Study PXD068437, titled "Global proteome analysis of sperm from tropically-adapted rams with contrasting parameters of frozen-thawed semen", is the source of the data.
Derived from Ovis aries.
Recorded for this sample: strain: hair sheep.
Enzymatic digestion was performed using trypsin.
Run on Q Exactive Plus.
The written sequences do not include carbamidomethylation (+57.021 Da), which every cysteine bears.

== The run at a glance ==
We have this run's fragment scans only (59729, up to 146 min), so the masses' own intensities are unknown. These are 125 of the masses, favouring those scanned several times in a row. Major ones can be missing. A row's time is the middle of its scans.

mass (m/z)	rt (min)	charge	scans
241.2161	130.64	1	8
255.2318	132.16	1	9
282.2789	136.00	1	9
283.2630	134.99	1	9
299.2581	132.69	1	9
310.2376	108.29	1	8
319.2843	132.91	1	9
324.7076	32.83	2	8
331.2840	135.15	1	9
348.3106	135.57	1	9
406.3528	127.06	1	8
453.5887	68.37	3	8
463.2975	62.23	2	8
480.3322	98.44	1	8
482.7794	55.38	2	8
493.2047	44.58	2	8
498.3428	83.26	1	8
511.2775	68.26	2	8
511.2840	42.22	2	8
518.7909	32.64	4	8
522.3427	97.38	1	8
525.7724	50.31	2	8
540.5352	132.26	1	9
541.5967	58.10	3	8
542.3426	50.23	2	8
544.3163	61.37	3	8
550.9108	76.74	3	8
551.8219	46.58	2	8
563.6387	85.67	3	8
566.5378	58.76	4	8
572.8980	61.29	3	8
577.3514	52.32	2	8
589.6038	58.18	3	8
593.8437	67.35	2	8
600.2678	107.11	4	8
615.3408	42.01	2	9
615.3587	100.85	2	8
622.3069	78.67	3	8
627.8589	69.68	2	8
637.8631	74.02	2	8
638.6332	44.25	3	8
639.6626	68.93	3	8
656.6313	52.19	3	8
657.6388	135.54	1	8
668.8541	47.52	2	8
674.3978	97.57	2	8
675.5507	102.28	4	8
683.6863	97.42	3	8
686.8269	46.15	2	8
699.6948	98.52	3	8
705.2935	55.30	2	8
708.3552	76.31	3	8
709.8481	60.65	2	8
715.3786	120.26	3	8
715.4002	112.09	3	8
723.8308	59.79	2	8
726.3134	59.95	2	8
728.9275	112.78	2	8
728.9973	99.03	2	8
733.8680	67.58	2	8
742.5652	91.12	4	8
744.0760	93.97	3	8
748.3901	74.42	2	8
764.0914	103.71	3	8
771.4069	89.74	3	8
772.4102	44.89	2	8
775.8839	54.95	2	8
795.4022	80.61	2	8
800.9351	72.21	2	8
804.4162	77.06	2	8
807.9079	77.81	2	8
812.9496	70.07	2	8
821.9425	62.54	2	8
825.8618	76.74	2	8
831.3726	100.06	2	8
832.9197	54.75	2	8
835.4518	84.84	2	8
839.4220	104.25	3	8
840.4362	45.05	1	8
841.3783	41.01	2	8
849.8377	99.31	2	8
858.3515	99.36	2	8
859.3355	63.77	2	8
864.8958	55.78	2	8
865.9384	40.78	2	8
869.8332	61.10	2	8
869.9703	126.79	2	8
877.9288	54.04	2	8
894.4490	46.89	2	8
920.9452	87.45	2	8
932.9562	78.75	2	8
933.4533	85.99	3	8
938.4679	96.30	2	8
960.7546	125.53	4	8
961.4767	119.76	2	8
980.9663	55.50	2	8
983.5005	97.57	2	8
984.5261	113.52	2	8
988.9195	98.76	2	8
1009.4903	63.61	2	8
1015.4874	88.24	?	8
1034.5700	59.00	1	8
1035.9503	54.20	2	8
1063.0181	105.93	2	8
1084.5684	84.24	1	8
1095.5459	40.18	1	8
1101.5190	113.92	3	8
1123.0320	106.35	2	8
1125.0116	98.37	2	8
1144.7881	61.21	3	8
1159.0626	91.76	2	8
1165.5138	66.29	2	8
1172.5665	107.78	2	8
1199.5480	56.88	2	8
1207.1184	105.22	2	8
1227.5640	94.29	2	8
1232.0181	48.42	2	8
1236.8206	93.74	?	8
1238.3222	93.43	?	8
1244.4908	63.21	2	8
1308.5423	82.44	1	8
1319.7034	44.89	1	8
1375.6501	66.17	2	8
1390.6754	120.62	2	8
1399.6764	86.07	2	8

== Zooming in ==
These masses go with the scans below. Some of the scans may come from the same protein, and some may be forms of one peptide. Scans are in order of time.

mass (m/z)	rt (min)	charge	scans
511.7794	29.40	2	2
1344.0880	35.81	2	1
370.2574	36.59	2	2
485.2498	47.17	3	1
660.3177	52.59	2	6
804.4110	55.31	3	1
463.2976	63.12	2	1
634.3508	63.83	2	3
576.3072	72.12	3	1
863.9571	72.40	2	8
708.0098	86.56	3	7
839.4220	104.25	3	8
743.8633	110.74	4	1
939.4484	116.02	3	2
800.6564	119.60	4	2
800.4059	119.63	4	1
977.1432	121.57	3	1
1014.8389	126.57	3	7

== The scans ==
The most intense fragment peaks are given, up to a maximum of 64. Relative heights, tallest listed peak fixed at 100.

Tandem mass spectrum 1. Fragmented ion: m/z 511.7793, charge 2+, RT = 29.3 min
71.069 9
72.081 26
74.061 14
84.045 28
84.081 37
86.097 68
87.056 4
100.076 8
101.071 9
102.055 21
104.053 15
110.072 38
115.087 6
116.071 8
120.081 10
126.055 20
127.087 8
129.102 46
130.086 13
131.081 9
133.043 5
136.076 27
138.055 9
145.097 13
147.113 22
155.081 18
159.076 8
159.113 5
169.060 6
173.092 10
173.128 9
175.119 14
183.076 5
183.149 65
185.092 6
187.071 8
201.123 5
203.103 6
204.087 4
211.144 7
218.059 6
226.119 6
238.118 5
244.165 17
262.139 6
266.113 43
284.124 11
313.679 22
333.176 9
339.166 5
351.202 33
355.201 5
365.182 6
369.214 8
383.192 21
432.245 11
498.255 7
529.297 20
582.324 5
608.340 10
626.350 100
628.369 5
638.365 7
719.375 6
Fragment matches: 147.113 is y1+ +K, 244.165 is y2+ +P, 432.245 is y4+ +ST, 529.297 is y5+ +P, 626.350 is y6+ +P, 313.679 is y6++, 187.071 is b2+ +EG, 284.124 is b3+ +P, 129.102 is y1-H2O+, 130.086 is y1-NH3+, 608.340 is y6-H2O+, 169.060 is b2-H2O+, 266.113 is b3-H2O+, 102.055 is a1+, 159.076 is a2+, 383.192 is int. PPST, 74.061 is imm(T), 84.045 is imm(E-H2O), 84.081 is imm(K-NH3), 86.097 is imm(L/I)
ID: EGPIPPSTPK (prob. 99%)

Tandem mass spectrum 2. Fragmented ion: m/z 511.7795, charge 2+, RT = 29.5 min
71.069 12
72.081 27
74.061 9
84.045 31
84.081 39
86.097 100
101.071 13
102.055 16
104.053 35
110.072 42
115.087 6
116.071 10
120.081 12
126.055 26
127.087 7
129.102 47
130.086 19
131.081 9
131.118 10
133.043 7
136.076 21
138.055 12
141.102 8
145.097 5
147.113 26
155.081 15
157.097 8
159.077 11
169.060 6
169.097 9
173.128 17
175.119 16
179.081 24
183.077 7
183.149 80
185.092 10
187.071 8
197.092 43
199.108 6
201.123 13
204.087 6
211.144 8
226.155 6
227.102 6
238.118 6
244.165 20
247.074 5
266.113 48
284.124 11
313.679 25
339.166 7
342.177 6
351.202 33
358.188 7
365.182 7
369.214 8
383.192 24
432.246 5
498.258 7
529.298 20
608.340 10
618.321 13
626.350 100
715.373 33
The same precursor as scan 1 and at about the same time. The peaks in common include that scan's b2+, b3+, y1+, y2+, y4+, y5+, y6+ and y6++.
Fragment matches: 147.113 is y1+ +K, 244.165 is y2+ +P, 432.246 is y4+ +ST, 529.298 is y5+ +P, 626.350 is y6+ +P, 313.679 is y6++, 187.071 is b2+ +EG, 284.124 is b3+ +P, 129.102 is y1-H2O+, 130.086 is y1-NH3+, 226.155 is y2-H2O+, 608.340 is y6-H2O+, 169.060 is b2-H2O+, 266.113 is b3-H2O+, 102.055 is a1+, 159.077 is a2+, 383.192 is int. PPST, 74.061 is imm(T), 84.045 is imm(E-H2O), 84.081 is imm(K-NH3), 86.097 is imm(L/I)
ID: EGPIPPSTPK (prob. 99%)

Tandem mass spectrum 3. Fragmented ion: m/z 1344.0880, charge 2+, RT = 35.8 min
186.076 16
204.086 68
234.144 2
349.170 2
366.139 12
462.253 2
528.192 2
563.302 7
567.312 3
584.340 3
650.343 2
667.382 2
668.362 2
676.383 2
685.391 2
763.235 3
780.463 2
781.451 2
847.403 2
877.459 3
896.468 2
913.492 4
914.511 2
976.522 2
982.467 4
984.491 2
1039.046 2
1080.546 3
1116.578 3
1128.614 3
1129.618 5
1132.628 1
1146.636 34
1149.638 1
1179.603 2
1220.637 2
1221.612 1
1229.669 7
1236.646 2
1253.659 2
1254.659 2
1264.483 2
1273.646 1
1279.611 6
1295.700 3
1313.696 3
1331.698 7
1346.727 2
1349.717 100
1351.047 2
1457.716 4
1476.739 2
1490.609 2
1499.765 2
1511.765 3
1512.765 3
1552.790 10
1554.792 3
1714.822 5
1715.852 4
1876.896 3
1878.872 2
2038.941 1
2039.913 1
Fragment matches: 234.144 is y2+ +SK, 349.170 is y3+ +D, 462.253 is y4+ +L, 563.302 is y5+ +T, 676.383 is y6+ +L, 877.459 is y8+ +SN, 976.522 is y9+ +V, 584.340 is b6+, 685.391 is b7+ +T, 913.492 is b9+ +LD, 567.312 is b6-NH3+, 667.382 is b7-H2O+, 668.362 is b7-NH3+, 780.463 is b8-H2O+, 781.451 is b8-NH3+, 896.468 is b9-NH3+, 186.076 is ox HexNAc-H2O, 204.086 is ox HexNAc, 366.139 is ox HexHexNAc, 528.192 is ox Hex2HexNAc, 1146.636 is Y0+, 1349.717 is Y1+, 1552.790 is Y2+, 1714.822 is Y3+, 1876.896 is Y4+, 2038.941 is Y5+
ID: GLVSN[Glycan:HexNAc2Hex7]LTLDSK (prob. 90%)

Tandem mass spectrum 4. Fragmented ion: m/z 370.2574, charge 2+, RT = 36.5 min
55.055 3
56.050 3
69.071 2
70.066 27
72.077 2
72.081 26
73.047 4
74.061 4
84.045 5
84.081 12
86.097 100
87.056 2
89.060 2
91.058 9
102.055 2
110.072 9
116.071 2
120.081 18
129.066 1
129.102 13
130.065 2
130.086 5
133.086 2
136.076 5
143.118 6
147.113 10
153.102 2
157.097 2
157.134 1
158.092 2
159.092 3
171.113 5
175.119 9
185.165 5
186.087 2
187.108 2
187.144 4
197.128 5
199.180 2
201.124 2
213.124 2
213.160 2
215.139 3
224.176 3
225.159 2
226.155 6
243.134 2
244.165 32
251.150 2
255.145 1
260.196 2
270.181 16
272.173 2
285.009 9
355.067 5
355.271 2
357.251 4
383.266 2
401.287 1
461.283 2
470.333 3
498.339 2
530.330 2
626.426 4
Fragment matches: 147.113 is y1+ +K, 244.165 is y2+ +P, 357.251 is y3+ +L, 470.333 is y4+ +L, 626.426 is y6+ +GV, 171.113 is b2+ +LG, 270.181 is b3+ +V, 383.266 is b4+ +L, 129.102 is y1-H2O+, 130.086 is y1-NH3+, 226.155 is y2-H2O+, 153.102 is b2-H2O+, 143.118 is a2+, 355.271 is a4+, 157.097 is int. GV, 185.165 is int. VL-CO, 213.160 is int. VL, 70.066 is imm(P), 72.081 is imm(V), 84.081 is imm(K-NH3), 86.097 is imm(L/I)
ID: LGVLLPK (prob. 99%)

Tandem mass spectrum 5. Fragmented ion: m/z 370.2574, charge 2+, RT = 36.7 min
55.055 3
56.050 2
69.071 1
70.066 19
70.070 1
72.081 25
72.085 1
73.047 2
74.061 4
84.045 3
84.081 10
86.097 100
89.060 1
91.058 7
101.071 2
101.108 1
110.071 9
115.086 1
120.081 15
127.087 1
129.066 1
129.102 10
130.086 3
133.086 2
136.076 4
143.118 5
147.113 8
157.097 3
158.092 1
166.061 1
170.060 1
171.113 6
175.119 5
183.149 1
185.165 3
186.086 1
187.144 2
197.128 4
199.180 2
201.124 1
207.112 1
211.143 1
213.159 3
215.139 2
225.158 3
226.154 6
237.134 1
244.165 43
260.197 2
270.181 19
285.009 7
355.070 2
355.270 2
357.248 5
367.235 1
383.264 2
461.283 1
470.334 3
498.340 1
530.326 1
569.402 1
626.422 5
Same precursor as scan 4 and at about the same time. The peaks in common include that scan's b2+, b3+, b4+, y1+, y2+, y3+, y4+ and y6+.
Fragment matches: 147.113 is y1+ +K, 244.165 is y2+ +P, 357.248 is y3+ +L, 470.334 is y4+ +L, 569.402 is y5+ +V, 626.422 is y6+ +G, 171.113 is b2+ +LG, 270.181 is b3+ +V, 383.264 is b4+ +L, 129.102 is y1-H2O+, 130.086 is y1-NH3+, 226.154 is y2-H2O+, 143.118 is a2+, 355.270 is a4+, 157.097 is int. GV, 183.149 is int. LP-CO, 185.165 is int. VL-CO, 211.143 is int. LP, 213.159 is int. VL, 70.066 is imm(P), 72.081 is imm(V), 84.081 is imm(K-NH3), 86.097 is imm(L/I), 101.108 is imm(K)
ID: LGVLLPK (prob. 99%)

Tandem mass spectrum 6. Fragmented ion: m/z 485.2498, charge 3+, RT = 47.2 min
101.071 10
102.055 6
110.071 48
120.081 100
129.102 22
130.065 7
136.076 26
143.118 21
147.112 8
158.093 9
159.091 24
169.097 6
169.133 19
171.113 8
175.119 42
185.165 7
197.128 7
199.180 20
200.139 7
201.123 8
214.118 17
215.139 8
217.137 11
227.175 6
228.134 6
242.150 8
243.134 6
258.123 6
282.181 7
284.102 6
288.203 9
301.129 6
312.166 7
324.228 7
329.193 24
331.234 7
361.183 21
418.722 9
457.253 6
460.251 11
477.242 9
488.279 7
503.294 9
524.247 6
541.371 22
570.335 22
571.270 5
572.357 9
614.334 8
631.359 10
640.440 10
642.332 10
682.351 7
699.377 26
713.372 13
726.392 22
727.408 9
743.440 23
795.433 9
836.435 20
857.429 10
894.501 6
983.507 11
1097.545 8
Fragment matches: 175.119 is y1+ +R, 329.193 is y3+ +PG, 457.253 is y4+ +Q, 570.335 is y5+ +L, 699.377 is y6+ +E, 836.435 is y7+ +H, 418.722 is y7++, 983.507 is y8+ +F, 1097.545 is y9+ +N, 171.113 is b2+ +VA, 158.093 is y1-NH3+, 312.166 is y3-NH3+, 682.351 is y6-NH3+, 143.118 is a2+, 215.139 is int. EL-CO, 242.150 is int. LQ, 243.134 is int. EL, 258.123 is int. AW, 301.129 is int. WN, 101.071 is imm(Q), 102.055 is imm(E), 110.071 is imm(H), 120.081 is imm(F), 159.091 is imm(W)
ID: VAWNFHELQPGR (prob. 99%)

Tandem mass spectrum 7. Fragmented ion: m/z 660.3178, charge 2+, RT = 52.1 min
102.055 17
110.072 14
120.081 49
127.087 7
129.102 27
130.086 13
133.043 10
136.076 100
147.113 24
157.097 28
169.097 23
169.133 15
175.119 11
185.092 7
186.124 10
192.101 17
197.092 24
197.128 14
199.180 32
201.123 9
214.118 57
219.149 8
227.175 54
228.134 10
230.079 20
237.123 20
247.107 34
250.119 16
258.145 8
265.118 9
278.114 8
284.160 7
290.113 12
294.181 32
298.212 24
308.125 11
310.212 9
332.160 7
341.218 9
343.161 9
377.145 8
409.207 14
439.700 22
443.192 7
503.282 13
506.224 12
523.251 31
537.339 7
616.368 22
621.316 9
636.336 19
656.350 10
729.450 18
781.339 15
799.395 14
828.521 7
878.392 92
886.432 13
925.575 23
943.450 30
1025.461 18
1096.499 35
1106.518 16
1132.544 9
Fragment matches: 147.113 is y1+ +K, 294.181 is y2+ +F, 409.207 is y3+ +D, 523.251 is y4+ +N, 636.336 is y5+ +I, 799.395 is y6+ +Y, 886.432 is y7+ +S, 943.450 is y8+ +G, 1106.518 is y9+ +Y, 214.118 is b2+ +VN, 129.102 is y1-H2O+, 130.086 is y1-NH3+, 506.224 is y4-NH3+, 197.092 is b2-NH3+, 186.124 is a2+, 290.113 is int. YGS-H2O, 308.125 is int. YGS, 343.161 is int. IND, 377.145 is int. NDF, 120.081 is imm(F), 136.076 is imm(Y)
ID: VNYGSYINDFK (prob. 99%)

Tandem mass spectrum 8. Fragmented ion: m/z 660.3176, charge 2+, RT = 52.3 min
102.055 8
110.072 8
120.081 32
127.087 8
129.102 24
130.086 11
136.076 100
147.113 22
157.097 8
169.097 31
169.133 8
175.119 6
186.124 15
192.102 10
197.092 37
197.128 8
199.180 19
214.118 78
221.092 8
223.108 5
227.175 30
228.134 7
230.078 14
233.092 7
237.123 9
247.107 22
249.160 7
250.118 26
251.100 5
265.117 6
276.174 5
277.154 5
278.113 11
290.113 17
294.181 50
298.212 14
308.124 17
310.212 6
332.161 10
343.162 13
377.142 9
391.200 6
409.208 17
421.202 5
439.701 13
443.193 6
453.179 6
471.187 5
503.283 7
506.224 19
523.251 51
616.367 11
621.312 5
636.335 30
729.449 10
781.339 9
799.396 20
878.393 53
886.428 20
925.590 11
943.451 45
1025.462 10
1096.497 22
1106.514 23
The same precursor as scan 7 and at about the same time. The peaks in common include scan 7's y2+, y3+, y4+, y5+, y6+, y7+, y8+ and y9+.
Fragment matches: 147.113 is y1+ +K, 294.181 is y2+ +F, 409.208 is y3+ +D, 523.251 is y4+ +N, 636.335 is y5+ +I, 799.396 is y6+ +Y, 886.428 is y7+ +S, 943.451 is y8+ +G, 1106.514 is y9+ +Y, 214.118 is b2+ +VN, 129.102 is y1-H2O+, 130.086 is y1-NH3+, 277.154 is y2-NH3+, 391.200 is y3-H2O+, 506.224 is y4-NH3+, 197.092 is b2-NH3+, 186.124 is a2+, 221.092 is int. YG, 223.108 is int. SY-CO, 228.134 is int. IN, 230.078 is int. ND, 233.092 is int. SY-H2O, 250.118 is int. NY-CO, 251.100 is int. SY, 278.113 is int. NY, 290.113 is int. YGS-H2O, 308.124 is int. YGS, 343.162 is int. IND, 377.142 is int. NDF, 471.187 is int. YGSY, 120.081 is imm(F), 136.076 is imm(Y)
ID: VNYGSYINDFK (prob. 99%)

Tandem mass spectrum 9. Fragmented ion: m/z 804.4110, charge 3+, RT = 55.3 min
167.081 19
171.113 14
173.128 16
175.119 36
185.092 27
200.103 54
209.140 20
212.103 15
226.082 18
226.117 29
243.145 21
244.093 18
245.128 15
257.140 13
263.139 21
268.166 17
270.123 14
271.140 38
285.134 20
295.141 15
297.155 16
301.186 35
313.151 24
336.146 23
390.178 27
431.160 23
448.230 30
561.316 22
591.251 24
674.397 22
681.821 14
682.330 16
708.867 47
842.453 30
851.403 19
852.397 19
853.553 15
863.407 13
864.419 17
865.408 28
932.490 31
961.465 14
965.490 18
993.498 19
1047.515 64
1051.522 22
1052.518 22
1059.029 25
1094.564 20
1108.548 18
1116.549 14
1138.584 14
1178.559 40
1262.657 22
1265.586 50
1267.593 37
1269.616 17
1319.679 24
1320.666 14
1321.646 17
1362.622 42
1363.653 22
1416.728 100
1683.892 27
Fragment matches: 301.186 is y3+ +PGK, 993.498 is y8+, 1094.564 is y9+ +T, 1262.657 is y11+ +PA, 1319.679 is y12+ +G, 1416.728 is y13+ +P, 708.867 is y13++, 1683.892 is y16+ +PGL, 842.453 is y16++, 270.123 is b2-H2O+, 1047.515 is b20-NH3++, 226.117 is int. AGP, 268.166 is int. PGL, 295.141 is int. PSQ-H2O, 313.151 is int. PSQ
ID: WTAGPSQPGLPGPATYRPEFPGK (prob. 90%)

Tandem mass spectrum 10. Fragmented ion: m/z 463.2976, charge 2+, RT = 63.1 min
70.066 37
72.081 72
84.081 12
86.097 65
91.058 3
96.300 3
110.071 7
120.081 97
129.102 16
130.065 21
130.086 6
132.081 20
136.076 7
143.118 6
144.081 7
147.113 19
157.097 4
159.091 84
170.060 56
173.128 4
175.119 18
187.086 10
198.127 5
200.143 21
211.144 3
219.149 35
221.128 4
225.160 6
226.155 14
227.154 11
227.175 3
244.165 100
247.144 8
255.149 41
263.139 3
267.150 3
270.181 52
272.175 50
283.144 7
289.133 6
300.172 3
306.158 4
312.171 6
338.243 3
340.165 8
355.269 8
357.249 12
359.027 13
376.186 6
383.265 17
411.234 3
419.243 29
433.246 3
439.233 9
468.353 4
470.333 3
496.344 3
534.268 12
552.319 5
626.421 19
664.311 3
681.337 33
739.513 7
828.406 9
Relative to scan 4, the neutral mass is about 186.08 Da heavier. The peaks in common include scan 4's y1+, y2+, y3+, y4+ and y6+.
Fragment matches: 147.113 is y1+ +K, 244.165 is y2+ +P, 357.249 is y3+ +L, 470.333 is y4+ +L, 626.421 is y6+ +GV, 739.513 is y7+ +L, 300.172 is b2+ +WL, 129.102 is y1-H2O+, 130.086 is y1-NH3+, 226.155 is y2-H2O+, 227.154 is y4-NH3++, 272.175 is a2+, 157.097 is int. GV, 211.144 is int. LP, 227.175 is int. LL, 270.181 is int. LGV, 383.265 is int. LGVL, 70.066 is imm(P), 72.081 is imm(V), 84.081 is imm(K-NH3), 86.097 is imm(L/I), 159.091 is imm(W)
ID: WLGVLLPK (prob. 99%)

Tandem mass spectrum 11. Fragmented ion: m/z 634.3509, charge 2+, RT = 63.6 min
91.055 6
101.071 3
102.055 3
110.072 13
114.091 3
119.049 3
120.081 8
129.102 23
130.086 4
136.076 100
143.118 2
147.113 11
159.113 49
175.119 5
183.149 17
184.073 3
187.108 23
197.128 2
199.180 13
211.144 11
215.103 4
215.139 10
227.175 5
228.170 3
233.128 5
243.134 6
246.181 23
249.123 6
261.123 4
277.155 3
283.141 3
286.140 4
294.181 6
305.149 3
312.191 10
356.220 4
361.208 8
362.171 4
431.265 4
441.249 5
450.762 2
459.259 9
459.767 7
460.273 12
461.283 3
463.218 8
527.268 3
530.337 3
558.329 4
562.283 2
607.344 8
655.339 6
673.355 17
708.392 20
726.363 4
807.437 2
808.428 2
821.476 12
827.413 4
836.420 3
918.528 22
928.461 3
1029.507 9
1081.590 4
Fragment matches: 147.113 is y1+ +K, 246.181 is y2+ +V, 361.208 is y3+ +D, 460.273 is y4+ +V, 607.344 is y5+ +F, 708.392 is y6+ +T, 821.476 is y7+ +L, 918.528 is y8+ +P, 459.767 is y8++, 1081.590 is y9+ +Y, 187.108 is b2+ +SV, 808.428 is b7+, 129.102 is y1-H2O+, 130.086 is y1-NH3+, 228.170 is y2-H2O+, 450.762 is y8-H2O++, 159.113 is a2+, 183.149 is int. PL-CO, 197.128 is int. LT-H2O, 211.144 is int. PL, 215.103 is int. VD, 215.139 is int. LT, 233.128 is int. YP-CO, 249.123 is int. TF, 261.123 is int. YP, 294.181 is int. PLT-H2O, 312.191 is int. PLT, 362.171 is int. FVD, 459.259 is int. PLTF, 463.218 is int. TFVD, 558.329 is int. PLTFV, 673.355 is int. PLTFVD, 120.081 is imm(F), 136.076 is imm(Y)
ID: SVYPLTFVDVK (prob. 99%)

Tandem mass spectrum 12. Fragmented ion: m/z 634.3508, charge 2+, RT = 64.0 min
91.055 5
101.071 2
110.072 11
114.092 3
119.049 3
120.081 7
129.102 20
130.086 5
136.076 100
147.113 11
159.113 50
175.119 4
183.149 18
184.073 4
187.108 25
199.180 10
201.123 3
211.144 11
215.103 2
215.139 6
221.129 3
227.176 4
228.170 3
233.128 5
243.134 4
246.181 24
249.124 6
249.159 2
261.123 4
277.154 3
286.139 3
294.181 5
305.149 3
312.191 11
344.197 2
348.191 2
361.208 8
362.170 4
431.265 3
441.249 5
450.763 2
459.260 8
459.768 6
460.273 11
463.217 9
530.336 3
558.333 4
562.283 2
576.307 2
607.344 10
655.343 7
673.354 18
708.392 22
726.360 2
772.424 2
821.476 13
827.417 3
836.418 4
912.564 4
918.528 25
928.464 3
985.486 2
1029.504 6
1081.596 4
The same precursor as scan 11 and at about the same time. Shared peaks include that scan's y3+, y4+, y5+, y6+, y7+, y8+, y8++ and y9+.
Fragment matches: 147.113 is y1+ +K, 246.181 is y2+ +V, 361.208 is y3+ +D, 460.273 is y4+ +V, 607.344 is y5+ +F, 708.392 is y6+ +T, 821.476 is y7+ +L, 918.528 is y8+ +P, 459.768 is y8++, 1081.596 is y9+ +Y, 187.108 is b2+ +SV, 129.102 is y1-H2O+, 130.086 is y1-NH3+, 228.170 is y2-H2O+, 450.763 is y8-H2O++, 159.113 is a2+, 183.149 is int. PL-CO, 211.144 is int. PL, 215.103 is int. VD, 215.139 is int. LT, 221.129 is int. TF-CO, 233.128 is int. YP-CO, 249.124 is int. TF, 261.123 is int. YP, 294.181 is int. PLT-H2O, 312.191 is int. PLT, 348.191 is int. TFV, 362.170 is int. FVD, 459.260 is int. PLTF, 463.217 is int. TFVD, 673.354 is int. PLTFVD, 120.081 is imm(F), 136.076 is imm(Y)
ID: SVYPLTFVDVK (prob. 99%)

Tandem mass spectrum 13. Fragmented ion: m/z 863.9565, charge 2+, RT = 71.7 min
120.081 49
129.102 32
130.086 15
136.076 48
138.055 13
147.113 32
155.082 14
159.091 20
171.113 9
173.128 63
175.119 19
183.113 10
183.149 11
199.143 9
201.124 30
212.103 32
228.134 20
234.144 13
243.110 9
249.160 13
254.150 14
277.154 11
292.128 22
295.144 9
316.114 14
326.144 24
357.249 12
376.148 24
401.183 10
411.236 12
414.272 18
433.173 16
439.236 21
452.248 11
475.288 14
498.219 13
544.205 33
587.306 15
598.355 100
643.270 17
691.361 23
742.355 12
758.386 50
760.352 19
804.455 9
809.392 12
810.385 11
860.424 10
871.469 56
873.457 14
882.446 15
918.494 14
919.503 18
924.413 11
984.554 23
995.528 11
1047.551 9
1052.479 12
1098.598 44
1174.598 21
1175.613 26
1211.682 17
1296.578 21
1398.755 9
Fragment matches: 147.113 is y1+ +K, 357.249 is y3+ +PI, 414.272 is y4+ +G, 598.355 is y6+ +PS, 758.386 is y7+ +C, 871.469 is y8+ +L, 984.554 is y9+ +I, 1098.598 is y10+ +N, 1211.682 is y11+ +L, 201.124 is b2+ +TV, 129.102 is y1-H2O+, 130.086 is y1-NH3+, 183.113 is b2-H2O+, 498.219 is b5-H2O+, 173.128 is a2+, 316.114 is int. EDA, 452.248 is int. PSGPI
ID: TVEDALNILCPSGPIK (prob. 99%)

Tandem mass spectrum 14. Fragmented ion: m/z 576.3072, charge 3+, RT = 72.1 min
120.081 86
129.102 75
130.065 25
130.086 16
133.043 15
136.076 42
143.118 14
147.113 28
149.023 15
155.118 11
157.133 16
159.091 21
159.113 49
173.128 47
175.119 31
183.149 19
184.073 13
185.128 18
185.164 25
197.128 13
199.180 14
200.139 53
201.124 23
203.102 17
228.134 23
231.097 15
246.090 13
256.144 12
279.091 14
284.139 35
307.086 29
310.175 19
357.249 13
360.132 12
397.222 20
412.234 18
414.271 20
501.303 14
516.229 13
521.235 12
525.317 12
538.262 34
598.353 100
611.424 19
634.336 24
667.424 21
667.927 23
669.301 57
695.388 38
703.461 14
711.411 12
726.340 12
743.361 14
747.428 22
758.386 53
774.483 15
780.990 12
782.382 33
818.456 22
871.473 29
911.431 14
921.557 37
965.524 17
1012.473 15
The same neutral mass as scan 13, in a different charge state and at about the same time. Shared peaks include that scan's b2+, y1+, y3+, y4+, y6+, y7+ and y8+.
Fragment matches: 147.113 is y1+ +K, 357.249 is y3+ +PI, 414.271 is y4+ +G, 501.303 is y5+ +S, 598.353 is y6+ +P, 758.386 is y7+ +C, 871.473 is y8+ +L, 201.124 is b2+ +TV, 516.229 is b5+ +EDA, 743.361 is b7+ +LN, 129.102 is y1-H2O+, 130.086 is y1-NH3+, 173.128 is a2+, 133.043 is imm(C(cam))
ID: TVEDALNILCPSGPIK (prob. 99%)

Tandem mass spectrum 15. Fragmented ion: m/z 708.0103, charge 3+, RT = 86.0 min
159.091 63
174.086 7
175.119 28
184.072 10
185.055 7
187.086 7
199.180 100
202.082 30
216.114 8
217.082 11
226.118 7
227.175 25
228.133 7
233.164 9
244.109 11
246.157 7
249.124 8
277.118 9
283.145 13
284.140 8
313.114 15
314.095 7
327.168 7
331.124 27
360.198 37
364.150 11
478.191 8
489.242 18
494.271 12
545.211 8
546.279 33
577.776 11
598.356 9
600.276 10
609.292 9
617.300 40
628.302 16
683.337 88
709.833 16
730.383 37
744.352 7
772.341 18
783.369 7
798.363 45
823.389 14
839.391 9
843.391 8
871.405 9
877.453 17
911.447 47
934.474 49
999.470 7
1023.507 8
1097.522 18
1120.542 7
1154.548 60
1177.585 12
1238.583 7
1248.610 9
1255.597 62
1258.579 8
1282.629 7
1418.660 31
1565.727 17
Fragment matches: 175.119 is y1+ +R, 360.198 is y3+ +GQ, 546.279 is y4+ +W, 683.337 is y5+ +H, 798.363 is y6+ +D, 911.447 is y7+ +L, 1097.522 is y8+ +W, 1154.548 is y9+ +G, 577.776 is y9++, 1255.597 is y10+ +T, 628.302 is y10++, 1418.660 is y11+ +Y, 709.833 is y11++, 1565.727 is y12+ +F, 783.369 is y12++, 227.175 is b2+ +LI, 199.180 is a2+, 174.086 is int. NS-CO, 184.072 is int. NS-H2O, 202.082 is int. NS, 216.114 is int. GW-CO, 217.082 is int. SE, 228.133 is int. IN, 244.109 is int. GW, 249.124 is int. EF-CO, 277.118 is int. EF, 313.114 is int. NSE-H2O, 331.124 is int. NSE, 364.150 is int. SEF, 478.191 is int. NSEF, 159.091 is imm(W)
ID: LINSEFYTGWLDHWGQR (prob. 99%)

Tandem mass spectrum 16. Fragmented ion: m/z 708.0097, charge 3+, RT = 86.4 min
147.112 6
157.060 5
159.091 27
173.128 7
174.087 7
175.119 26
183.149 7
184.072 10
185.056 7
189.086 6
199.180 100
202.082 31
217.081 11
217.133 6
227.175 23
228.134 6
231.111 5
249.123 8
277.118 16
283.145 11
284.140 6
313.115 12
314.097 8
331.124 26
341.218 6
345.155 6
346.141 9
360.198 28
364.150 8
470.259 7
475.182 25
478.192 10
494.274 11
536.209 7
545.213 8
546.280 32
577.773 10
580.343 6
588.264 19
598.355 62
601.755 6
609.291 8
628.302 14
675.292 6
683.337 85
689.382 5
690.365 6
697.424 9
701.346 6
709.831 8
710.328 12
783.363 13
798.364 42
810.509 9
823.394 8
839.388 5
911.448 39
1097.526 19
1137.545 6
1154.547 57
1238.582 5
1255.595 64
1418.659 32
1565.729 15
The same precursor as scan 15 and at about the same time. Recurring here: that scan's y9+, y9++, y10+, y10++, y11+, y11++, y12+ and y12++.
Fragment matches: 175.119 is y1+ +R, 360.198 is y3+ +GQ, 546.280 is y4+ +W, 683.337 is y5+ +H, 798.364 is y6+ +D, 911.448 is y7+ +L, 1097.526 is y8+ +W, 1154.547 is y9+ +G, 577.773 is y9++, 1255.595 is y10+ +T, 628.302 is y10++, 1418.659 is y11+ +Y, 709.831 is y11++, 1565.729 is y12+ +F, 783.363 is y12++, 227.175 is b2+ +LI, 341.218 is b3+ +N, 199.180 is a2+, 174.087 is int. NS-CO, 184.072 is int. NS-H2O, 189.086 is int. SE-CO, 202.082 is int. NS, 217.081 is int. SE, 228.134 is int. IN, 249.123 is int. EF-CO, 277.118 is int. EF, 313.115 is int. NSE-H2O, 331.124 is int. NSE, 345.155 is int. TGW, 346.141 is int. SEF-H2O, 364.150 is int. SEF, 478.192 is int. NSEF, 159.091 is imm(W), 710.328 is y11++ isotope
ID: LINSEFYTGWLDHWGQR (prob. 99%)

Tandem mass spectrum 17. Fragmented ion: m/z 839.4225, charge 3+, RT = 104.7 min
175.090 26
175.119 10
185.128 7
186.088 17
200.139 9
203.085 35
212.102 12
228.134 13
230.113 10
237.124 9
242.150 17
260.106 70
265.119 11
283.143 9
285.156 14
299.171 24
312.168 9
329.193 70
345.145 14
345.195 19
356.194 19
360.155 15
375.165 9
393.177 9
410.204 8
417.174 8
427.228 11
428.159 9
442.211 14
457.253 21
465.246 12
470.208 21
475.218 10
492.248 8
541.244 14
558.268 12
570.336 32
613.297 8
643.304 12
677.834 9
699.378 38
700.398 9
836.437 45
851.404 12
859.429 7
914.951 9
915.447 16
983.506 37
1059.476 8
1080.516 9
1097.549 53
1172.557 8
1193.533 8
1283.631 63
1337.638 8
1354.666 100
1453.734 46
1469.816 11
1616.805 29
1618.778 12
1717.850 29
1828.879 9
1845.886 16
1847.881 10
Relative to scan 6, this peptide measures about 1062.52 Da heavier. The peaks in common include scan 6's y1+, y3+, y4+, y5+, y6+, y7+, y8+ and y9+.
Fragment matches: 175.119 is y1+ +R, 329.193 is y3+ +PG, 457.253 is y4+ +Q, 570.336 is y5+ +L, 699.378 is y6+ +E, 836.437 is y7+ +H, 983.506 is y8+ +F, 1097.549 is y9+ +N, 1283.631 is y10+ +W, 1354.666 is y11+ +A, 677.834 is y11++, 1453.734 is y12+ +V, 1616.805 is y13+ +Y, 1717.850 is y14+ +T, 859.429 is y14++, 203.085 is b2+ +MA, 260.106 is b3+ +G, 558.268 is b6+ +LNA, 312.168 is y3-NH3+, 1080.516 is y9-NH3+, 1337.638 is y11-NH3+, 1828.879 is y15-NH3+, 470.208 is b5-NH3+, 541.244 is b6-NH3+, 175.090 is a2+, 185.128 is int. AI, 186.088 is int. NA, 200.139 is int. LN-CO, 212.102 is int. QT-H2O, 228.134 is int. LN, 230.113 is int. QT, 237.124 is int. TY-CO, 242.150 is int. IQ, 265.119 is int. TY, 285.156 is int. GLN, 299.171 is int. LNA, 356.194 is int. AGLN, 375.165 is int. QTY-H2O, 393.177 is int. QTY, 427.228 is int. NAIQ, 492.248 is int. QTYV
ID: MAGLNAIQTYVAWNFHELQPGR (prob. 99%)

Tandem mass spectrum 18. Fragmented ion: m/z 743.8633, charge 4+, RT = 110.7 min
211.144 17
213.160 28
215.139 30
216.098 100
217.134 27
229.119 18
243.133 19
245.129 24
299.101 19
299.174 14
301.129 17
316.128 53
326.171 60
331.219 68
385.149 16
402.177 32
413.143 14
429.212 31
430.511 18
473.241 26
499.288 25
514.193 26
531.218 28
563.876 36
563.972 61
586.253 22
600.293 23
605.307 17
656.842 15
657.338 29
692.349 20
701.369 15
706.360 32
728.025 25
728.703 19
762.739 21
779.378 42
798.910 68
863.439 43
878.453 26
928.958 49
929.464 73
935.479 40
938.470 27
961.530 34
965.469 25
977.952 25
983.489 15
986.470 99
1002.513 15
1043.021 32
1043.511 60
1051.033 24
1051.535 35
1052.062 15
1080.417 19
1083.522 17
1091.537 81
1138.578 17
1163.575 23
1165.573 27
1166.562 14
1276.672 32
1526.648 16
Fragment matches: 331.219 is y2+ +RR, 600.293 is y12++, 656.842 is y13++ +L, 706.360 is y14++ +V, 798.910 is y16++ +NA, 863.439 is y17++ +E, 928.958 is y18++ +M, 986.470 is y19++ +D, 1043.021 is y20++ +L, 1091.537 is y21++ +P, 728.025 is y21+++, 216.098 is b2+ +TN, 402.177 is b3+ +W, 531.218 is b4+ +E, 1163.575 is b21++, 429.212 is y3-NH3+, 977.952 is y19-NH3++, 385.149 is b3-NH3+, 514.193 is b4-NH3+, 983.489 is b8-H2O+, 211.144 is int. PL, 213.160 is int. VL, 215.139 is int. EI-CO, 217.134 is int. FP-CO, 229.119 is int. LD, 243.133 is int. EI, 245.129 is int. FP, 301.129 is int. NW, 316.128 is int. WE, 326.171 is int. PLD, 473.241 is int. FPLD, 586.253 is int. PLDME, 929.464 is y18++ isotope
ID: TNWEIFPLDMENAVLSHLGTGGGSDRR (prob. 99%)

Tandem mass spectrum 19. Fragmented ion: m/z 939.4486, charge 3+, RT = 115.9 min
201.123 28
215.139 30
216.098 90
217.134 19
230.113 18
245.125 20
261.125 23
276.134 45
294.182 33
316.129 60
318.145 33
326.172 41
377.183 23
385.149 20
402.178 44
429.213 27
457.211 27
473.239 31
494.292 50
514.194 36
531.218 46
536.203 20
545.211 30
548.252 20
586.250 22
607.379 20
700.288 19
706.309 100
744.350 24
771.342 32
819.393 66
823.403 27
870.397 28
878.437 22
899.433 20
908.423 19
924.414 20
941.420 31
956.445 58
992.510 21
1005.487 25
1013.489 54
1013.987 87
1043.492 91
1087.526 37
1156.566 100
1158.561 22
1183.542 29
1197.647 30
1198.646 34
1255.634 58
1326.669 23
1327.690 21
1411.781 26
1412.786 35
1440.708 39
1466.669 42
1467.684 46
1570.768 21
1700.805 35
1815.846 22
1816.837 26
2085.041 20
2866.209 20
Relative to scan 18, the neutral mass is about 156.10 Da lighter. Shared peaks include scan 18's b2+, b3+ and b4+. Shifted by that mass, divided by the ion's charge: that scan's y19++ to 908.423 (y18++ here), y21++ to 1013.489 (y20++ here).
Fragment matches: 377.183 is y3+ +SDR, 548.252 is y6+ +GGG, 706.309 is y8+ +GT, 819.393 is y9+ +L, 956.445 is y10+ +H, 1043.492 is y11+ +S, 1156.566 is y12+ +L, 1255.634 is y13+ +V, 1326.669 is y14+ +A, 1440.708 is y15+ +N, 1700.805 is y17+ +ME, 1815.846 is y18+ +D, 908.423 is y18++, 1013.489 is y20++ +PL, 216.098 is b2+ +TN, 402.178 is b3+ +W, 531.218 is b4+ +E, 385.149 is b3-NH3+, 514.194 is b4-NH3+, 1183.542 is b22-NH3++, 201.123 is int. LS, 316.129 is int. WE, 326.172 is int. PLD, 429.213 is int. WEI, 457.211 is int. PLDM, 473.239 is int. FPLD, 586.250 is int. PLDME, 1013.987 is y20++ isotope, 1816.837 is y18+ isotope
ID: TNWEIFPLDMENAVLSHLGTGGGSDR (prob. 99%)

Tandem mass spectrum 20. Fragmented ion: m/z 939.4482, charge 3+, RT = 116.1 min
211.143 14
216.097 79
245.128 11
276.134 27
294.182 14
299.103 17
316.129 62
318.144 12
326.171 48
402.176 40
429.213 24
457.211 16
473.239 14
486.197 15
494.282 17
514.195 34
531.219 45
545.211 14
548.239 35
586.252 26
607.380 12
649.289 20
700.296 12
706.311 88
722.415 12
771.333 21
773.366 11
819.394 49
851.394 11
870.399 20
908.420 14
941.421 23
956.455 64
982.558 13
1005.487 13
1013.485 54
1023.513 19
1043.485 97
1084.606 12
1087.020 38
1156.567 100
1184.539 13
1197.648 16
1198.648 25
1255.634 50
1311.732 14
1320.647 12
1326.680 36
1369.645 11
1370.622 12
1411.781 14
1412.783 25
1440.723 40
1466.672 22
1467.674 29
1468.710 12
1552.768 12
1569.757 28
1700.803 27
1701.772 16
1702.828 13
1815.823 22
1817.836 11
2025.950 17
The same precursor as scan 19 and at about the same time. Recurring here: scan 19's y12+, y13+, y14+, y15+, y17+, y18+, y18++ and y20++.
Fragment matches: 548.239 is y6+, 649.289 is y7+ +T, 706.311 is y8+ +G, 819.394 is y9+ +L, 956.455 is y10+ +H, 1043.485 is y11+ +S, 1156.567 is y12+ +L, 1255.634 is y13+ +V, 1326.680 is y14+ +A, 1440.723 is y15+ +N, 1569.757 is y16+ +E, 1700.803 is y17+ +M, 1815.823 is y18+ +D, 908.420 is y18++, 2025.950 is y20+ +PL, 1013.485 is y20++, 1087.020 is y21++ +F, 216.097 is b2+ +TN, 402.176 is b3+ +W, 531.219 is b4+ +E, 514.195 is b4-NH3+, 773.366 is b6-H2O+, 211.143 is int. PL, 245.128 is int. FP, 316.129 is int. WE, 326.171 is int. PLD, 429.213 is int. WEI, 457.211 is int. PLDM, 473.239 is int. FPLD, 586.252 is int. PLDME, 700.296 is int. PLDMEN
ID: TNWEIFPLDMENAVLSHLGTGGGSDR (prob. 99%)

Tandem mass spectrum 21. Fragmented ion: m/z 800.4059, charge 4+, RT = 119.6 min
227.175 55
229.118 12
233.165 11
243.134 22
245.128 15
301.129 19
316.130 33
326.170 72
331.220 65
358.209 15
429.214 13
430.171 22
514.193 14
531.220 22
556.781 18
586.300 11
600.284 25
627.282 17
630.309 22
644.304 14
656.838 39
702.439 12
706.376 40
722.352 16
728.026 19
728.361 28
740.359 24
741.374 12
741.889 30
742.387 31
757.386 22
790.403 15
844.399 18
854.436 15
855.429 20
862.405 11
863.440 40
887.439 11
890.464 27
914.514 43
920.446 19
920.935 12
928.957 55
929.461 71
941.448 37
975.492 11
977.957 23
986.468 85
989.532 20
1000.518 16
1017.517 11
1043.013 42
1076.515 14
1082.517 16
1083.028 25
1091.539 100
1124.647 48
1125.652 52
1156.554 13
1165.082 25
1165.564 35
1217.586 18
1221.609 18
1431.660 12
Relative to scan 18, this peptide measures about 226.17 Da heavier. Shared peaks include that scan's y13++, y14++, y17++, y18++, y19++, y20++, y21++ and y21+++. Shifted by that mass: that scan's b4+ to 757.386 (b6+ here).
Fragment matches: 331.220 is y2+ +RR, 862.405 is y9+, 975.492 is y10+ +L, 556.781 is y11++ +H, 656.838 is y13++ +LS, 706.376 is y14++ +V, 741.889 is y15++ +A, 863.440 is y17++ +EN, 928.957 is y18++ +M, 986.468 is y19++ +D, 1043.013 is y20++ +L, 1091.539 is y21++ +P, 728.026 is y21+++, 1165.082 is y22++ +F, 1221.609 is y23++ +I, 227.175 is b2+ +IL, 757.386 is b6+, 429.214 is y3-NH3+, 844.399 is y9-H2O+, 790.403 is y16-NH3++, 854.436 is y17-H2O++, 920.446 is y18-NH3++, 977.957 is y19-NH3++, 1082.517 is y21-H2O++, 1083.028 is y21-NH3++, 1156.554 is y22-NH3++, 740.359 is b6-NH3+, 1000.518 is b8-NH3+, 229.118 is int. LD, 243.134 is int. EI, 245.128 is int. FP, 301.129 is int. NW, 316.130 is int. WE, 326.170 is int. PLD, 358.209 is int. IFP, 430.171 is int. NWE, 531.220 is int. TNWE, 728.361 is y21+++ isotope, 742.387 is y15++ isotope, 929.461 is y18++ isotope
ID: ILTNWEIFPLDMENAVLSHLGTGGGSDRR (prob. 99%)

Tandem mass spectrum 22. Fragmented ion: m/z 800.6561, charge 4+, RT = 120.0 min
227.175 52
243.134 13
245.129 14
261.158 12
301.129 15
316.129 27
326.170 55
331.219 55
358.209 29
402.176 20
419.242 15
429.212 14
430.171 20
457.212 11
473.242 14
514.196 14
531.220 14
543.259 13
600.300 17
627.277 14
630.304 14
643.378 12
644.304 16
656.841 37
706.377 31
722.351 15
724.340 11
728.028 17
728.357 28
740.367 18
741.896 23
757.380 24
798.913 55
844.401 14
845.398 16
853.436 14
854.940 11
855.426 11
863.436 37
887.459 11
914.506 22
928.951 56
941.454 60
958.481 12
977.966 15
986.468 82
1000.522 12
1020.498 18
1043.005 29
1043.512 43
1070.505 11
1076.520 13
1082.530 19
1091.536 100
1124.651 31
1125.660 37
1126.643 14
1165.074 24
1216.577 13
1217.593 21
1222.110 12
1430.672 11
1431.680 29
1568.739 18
Fragment matches: 331.219 is y2+ +RR, 600.300 is y12++, 656.841 is y13++ +L, 706.377 is y14++ +V, 741.896 is y15++ +A, 798.913 is y16++ +N, 863.436 is y17++ +E, 928.951 is y18++ +M, 986.468 is y19++ +D, 1043.005 is y20++ +L, 1091.536 is y21++ +P, 728.028 is y21+++, 1165.074 is y22++ +F, 227.175 is b2+ +IL, 757.380 is b6+, 630.304 is y6-NH3+, 844.401 is y9-H2O+, 845.398 is y9-NH3+, 958.481 is y10-NH3+, 977.966 is y19-NH3++, 1082.530 is y21-H2O++, 740.367 is b6-NH3+, 853.436 is b7-NH3+, 1000.522 is b8-NH3+, 243.134 is int. EI, 245.129 is int. FP, 261.158 is int. IF, 301.129 is int. NW, 316.129 is int. WE, 326.170 is int. PLD, 402.176 is int. TNW, 429.212 is int. WEI, 430.171 is int. NWE, 457.212 is int. PLDM, 473.242 is int. FPLD, 531.220 is int. TNWE, 543.259 is int. NWEI, 728.357 is y21+++ isotope, 1043.512 is y20++ isotope
ID: ILTNWEIFPLDMENAVLSHLGTGGGSDRR as its M+1 isotope (prob. 99%)

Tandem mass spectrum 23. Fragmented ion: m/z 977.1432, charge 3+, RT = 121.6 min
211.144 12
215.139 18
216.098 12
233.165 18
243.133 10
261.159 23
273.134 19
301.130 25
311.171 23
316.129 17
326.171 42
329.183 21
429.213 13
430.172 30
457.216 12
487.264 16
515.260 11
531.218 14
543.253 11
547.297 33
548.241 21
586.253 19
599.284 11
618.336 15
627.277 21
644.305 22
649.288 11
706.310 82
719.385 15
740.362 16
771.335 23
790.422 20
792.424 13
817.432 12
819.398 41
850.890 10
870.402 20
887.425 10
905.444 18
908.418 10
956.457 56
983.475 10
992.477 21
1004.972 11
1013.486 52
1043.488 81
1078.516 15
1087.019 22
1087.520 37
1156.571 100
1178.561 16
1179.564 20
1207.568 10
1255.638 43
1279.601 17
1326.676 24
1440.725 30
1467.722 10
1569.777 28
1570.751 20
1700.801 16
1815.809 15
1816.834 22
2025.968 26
Against scan 19, this peptide measures about 113.08 Da heavier. Shared peaks include scan 19's y12+, y13+, y14+, y15+, y17+, y18+, y18++ and y20++. Moved by the same mass: scan 19's b2+ to 329.183 (b3+ here), b3+ to 515.260 (b4+ here), b4+ to 644.305 (b5+ here).
Fragment matches: 548.241 is y6+, 649.288 is y7+ +T, 706.310 is y8+ +G, 819.398 is y9+ +L, 956.457 is y10+ +H, 1043.488 is y11+ +S, 1156.571 is y12+ +L, 1255.638 is y13+ +V, 1326.676 is y14+ +A, 1440.725 is y15+ +N, 1569.777 is y16+ +E, 1700.801 is y17+ +M, 1815.809 is y18+ +D, 908.418 is y18++, 2025.968 is y20+ +PL, 1013.486 is y20++, 1087.019 is y21++ +F, 215.139 is b2+ +LT, 329.183 is b3+ +N, 515.260 is b4+ +W, 644.305 is b5+ +E, 531.218 is y6-NH3+, 1004.972 is y20-NH3++, 1078.516 is y21-NH3++, 311.171 is b3-H2O+, 627.277 is b5-NH3+, 740.362 is b6-NH3+, 887.425 is b7-NH3+, 487.264 is a4+, 211.144 is int. PL, 216.098 is int. TN, 233.165 is int. IF-CO, 243.133 is int. EI, 261.159 is int. IF, 273.134 is int. NW-CO, 301.130 is int. NW, 316.129 is int. WE, 326.171 is int. PLD, 429.213 is int. WEI, 430.172 is int. NWE, 543.253 is int. NWEI, 586.253 is int. PLDME, 1087.520 is y21++ isotope
ID: LTNWEIFPLDMENAVLSHLGTGGGSDR (prob. 99%)

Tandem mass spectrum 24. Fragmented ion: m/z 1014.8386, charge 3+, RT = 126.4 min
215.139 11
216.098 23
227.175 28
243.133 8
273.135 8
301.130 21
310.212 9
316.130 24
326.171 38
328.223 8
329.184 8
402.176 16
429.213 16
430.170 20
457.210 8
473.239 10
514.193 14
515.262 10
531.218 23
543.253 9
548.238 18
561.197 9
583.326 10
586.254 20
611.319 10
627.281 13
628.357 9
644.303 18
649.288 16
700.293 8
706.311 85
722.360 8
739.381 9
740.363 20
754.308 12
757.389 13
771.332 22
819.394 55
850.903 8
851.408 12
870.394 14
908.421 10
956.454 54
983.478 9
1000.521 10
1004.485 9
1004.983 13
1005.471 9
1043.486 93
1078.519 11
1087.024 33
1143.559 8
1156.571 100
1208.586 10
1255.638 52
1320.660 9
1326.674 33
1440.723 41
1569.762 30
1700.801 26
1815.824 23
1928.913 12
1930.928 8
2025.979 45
Relative to scan 23, this peptide measures about 113.09 Da heavier. The peaks in common include scan 23's y14+, y15+, y16+, y17+, y18+, y18++, y20+ and y21++. Moved by the same mass: scan 23's b2+ to 328.223 (b3+ here), b5+ to 757.389 (b6+ here).
Fragment matches: 548.238 is y6+, 649.288 is y7+ +T, 706.311 is y8+ +G, 819.394 is y9+ +L, 956.454 is y10+ +H, 1043.486 is y11+ +S, 1156.571 is y12+ +L, 1255.638 is y13+ +V, 1326.674 is y14+ +A, 1440.723 is y15+ +N, 1569.762 is y16+ +E, 1700.801 is y17+ +M, 850.903 is y17++, 1815.824 is y18+ +D, 908.421 is y18++, 1928.913 is y19+ +L, 2025.979 is y20+ +P, 1087.024 is y21++ +F, 1143.559 is y22++ +I, 227.175 is b2+ +IL, 328.223 is b3+ +T, 757.389 is b6+ +NWE, 531.218 is y6-NH3+, 1004.485 is y20-H2O++, 1004.983 is y20-NH3++, 310.212 is b3-H2O+, 611.319 is b5-NH3+, 739.381 is b6-H2O+, 740.363 is b6-NH3+, 1000.521 is b8-NH3+, 215.139 is int. LT, 216.098 is int. TN, 243.133 is int. EI, 273.135 is int. NW-CO, 301.130 is int. NW, 316.130 is int. WE, 326.171 is int. PLD, 329.184 is int. LTN, 402.176 is int. TNW, 429.213 is int. WEI, 430.170 is int. NWE, 457.210 is int. PLDM, 473.239 is int. FPLD, 515.262 is int. LTNW, 543.253 is int. NWEI, 586.254 is int. PLDME, 700.293 is int. PLDMEN, 851.408 is y17++ isotope
ID: ILTNWEIFPLDMENAVLSHLGTGGGSDR (prob. 99%)

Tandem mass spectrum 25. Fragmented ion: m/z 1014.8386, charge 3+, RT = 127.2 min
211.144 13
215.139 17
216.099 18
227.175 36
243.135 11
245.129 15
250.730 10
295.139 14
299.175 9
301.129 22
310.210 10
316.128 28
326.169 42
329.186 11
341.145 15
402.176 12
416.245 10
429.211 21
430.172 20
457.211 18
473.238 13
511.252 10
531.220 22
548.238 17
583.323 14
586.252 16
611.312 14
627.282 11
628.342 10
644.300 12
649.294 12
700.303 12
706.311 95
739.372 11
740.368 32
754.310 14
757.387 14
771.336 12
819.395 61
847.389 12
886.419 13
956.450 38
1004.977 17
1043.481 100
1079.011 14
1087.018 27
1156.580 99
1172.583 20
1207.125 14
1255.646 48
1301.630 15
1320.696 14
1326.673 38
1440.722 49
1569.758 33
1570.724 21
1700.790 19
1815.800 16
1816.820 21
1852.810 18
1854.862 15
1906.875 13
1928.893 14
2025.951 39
Same precursor as scan 24. Shared peaks include scan 24's y14+, y15+, y16+, y17+, y18+, y19+, y20+ and y21++.
Fragment matches: 548.238 is y6+, 649.294 is y7+ +T, 706.311 is y8+ +G, 819.395 is y9+ +L, 956.450 is y10+ +H, 1043.481 is y11+ +S, 1156.580 is y12+ +L, 1255.646 is y13+ +V, 1326.673 is y14+ +A, 1440.722 is y15+ +N, 1569.758 is y16+ +E, 1700.790 is y17+ +M, 1815.800 is y18+ +D, 1928.893 is y19+ +L, 2025.951 is y20+ +P, 1087.018 is y21++ +F, 227.175 is b2+ +IL, 628.342 is b5+ +TNW, 757.387 is b6+ +E, 531.220 is y6-NH3+, 1004.977 is y20-NH3++, 310.210 is b3-H2O+, 611.312 is b5-NH3+, 739.372 is b6-H2O+, 740.368 is b6-NH3+, 211.144 is int. PL, 215.139 is int. LT, 216.099 is int. TN, 243.135 is int. EI, 245.129 is int. FP, 301.129 is int. NW, 316.128 is int. WE, 326.169 is int. PLD, 402.176 is int. TNW, 429.211 is int. WEI, 430.172 is int. NWE, 457.211 is int. PLDM, 473.238 is int. FPLD, 586.252 is int. PLDME
ID: ILTNWEIFPLDMENAVLSHLGTGGGSDR (prob. 99%)

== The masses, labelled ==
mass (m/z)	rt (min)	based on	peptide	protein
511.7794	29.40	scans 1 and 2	EGPIPPSTPK	GLB1
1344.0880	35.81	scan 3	GLVSN[Glycan:HexNAc2Hex7]LTLDSK	GLB1
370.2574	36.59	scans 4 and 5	LGVLLPK	GLB1
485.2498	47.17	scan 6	VAWNFHELQPGR	GLB1
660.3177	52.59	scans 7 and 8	VNYGSYINDFK	GLB1
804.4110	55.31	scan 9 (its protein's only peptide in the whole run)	WTAGPSQPGLPGPATYRPEFPGK	STPG1 (rests on one peptide)
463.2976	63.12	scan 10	WLGVLLPK	GLB1
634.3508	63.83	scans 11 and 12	SVYPLTFVDVK	GLB1
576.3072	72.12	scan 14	TVEDALNILCPSGPIK	GLB1
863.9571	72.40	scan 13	TVEDALNILCPSGPIK	GLB1
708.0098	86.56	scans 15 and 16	LINSEFYTGWLDHWGQR	GLB1
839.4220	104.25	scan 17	MAGLNAIQTYVAWNFHELQPGR	GLB1
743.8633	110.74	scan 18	TNWEIFPLDMENAVLSHLGTGGGSDRR	GLB1
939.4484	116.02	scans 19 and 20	TNWEIFPLDMENAVLSHLGTGGGSDR	GLB1
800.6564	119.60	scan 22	ILTNWEIFPLDMENAVLSHLGTGGGSDRR as its M+1 isotope	GLB1
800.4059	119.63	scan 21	ILTNWEIFPLDMENAVLSHLGTGGGSDRR	GLB1
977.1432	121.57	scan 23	LTNWEIFPLDMENAVLSHLGTGGGSDR	GLB1
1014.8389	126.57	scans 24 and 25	ILTNWEIFPLDMENAVLSHLGTGGGSDR	GLB1

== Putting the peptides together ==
- Scans 1, 2, 3, 4, 5, 6, 7, 8, 10, 11, 12, 13, 14, 15, 16, 17, 18, 19, 20, 21, 22, 23, 24 and 25: 15 peptides of Uncharacterized protein (GLB1, A0AC11CM86). These scans cover residues 456-477, 543-550, 646-662, 744-753, 766-792 and 865-915 of its 1029 residues.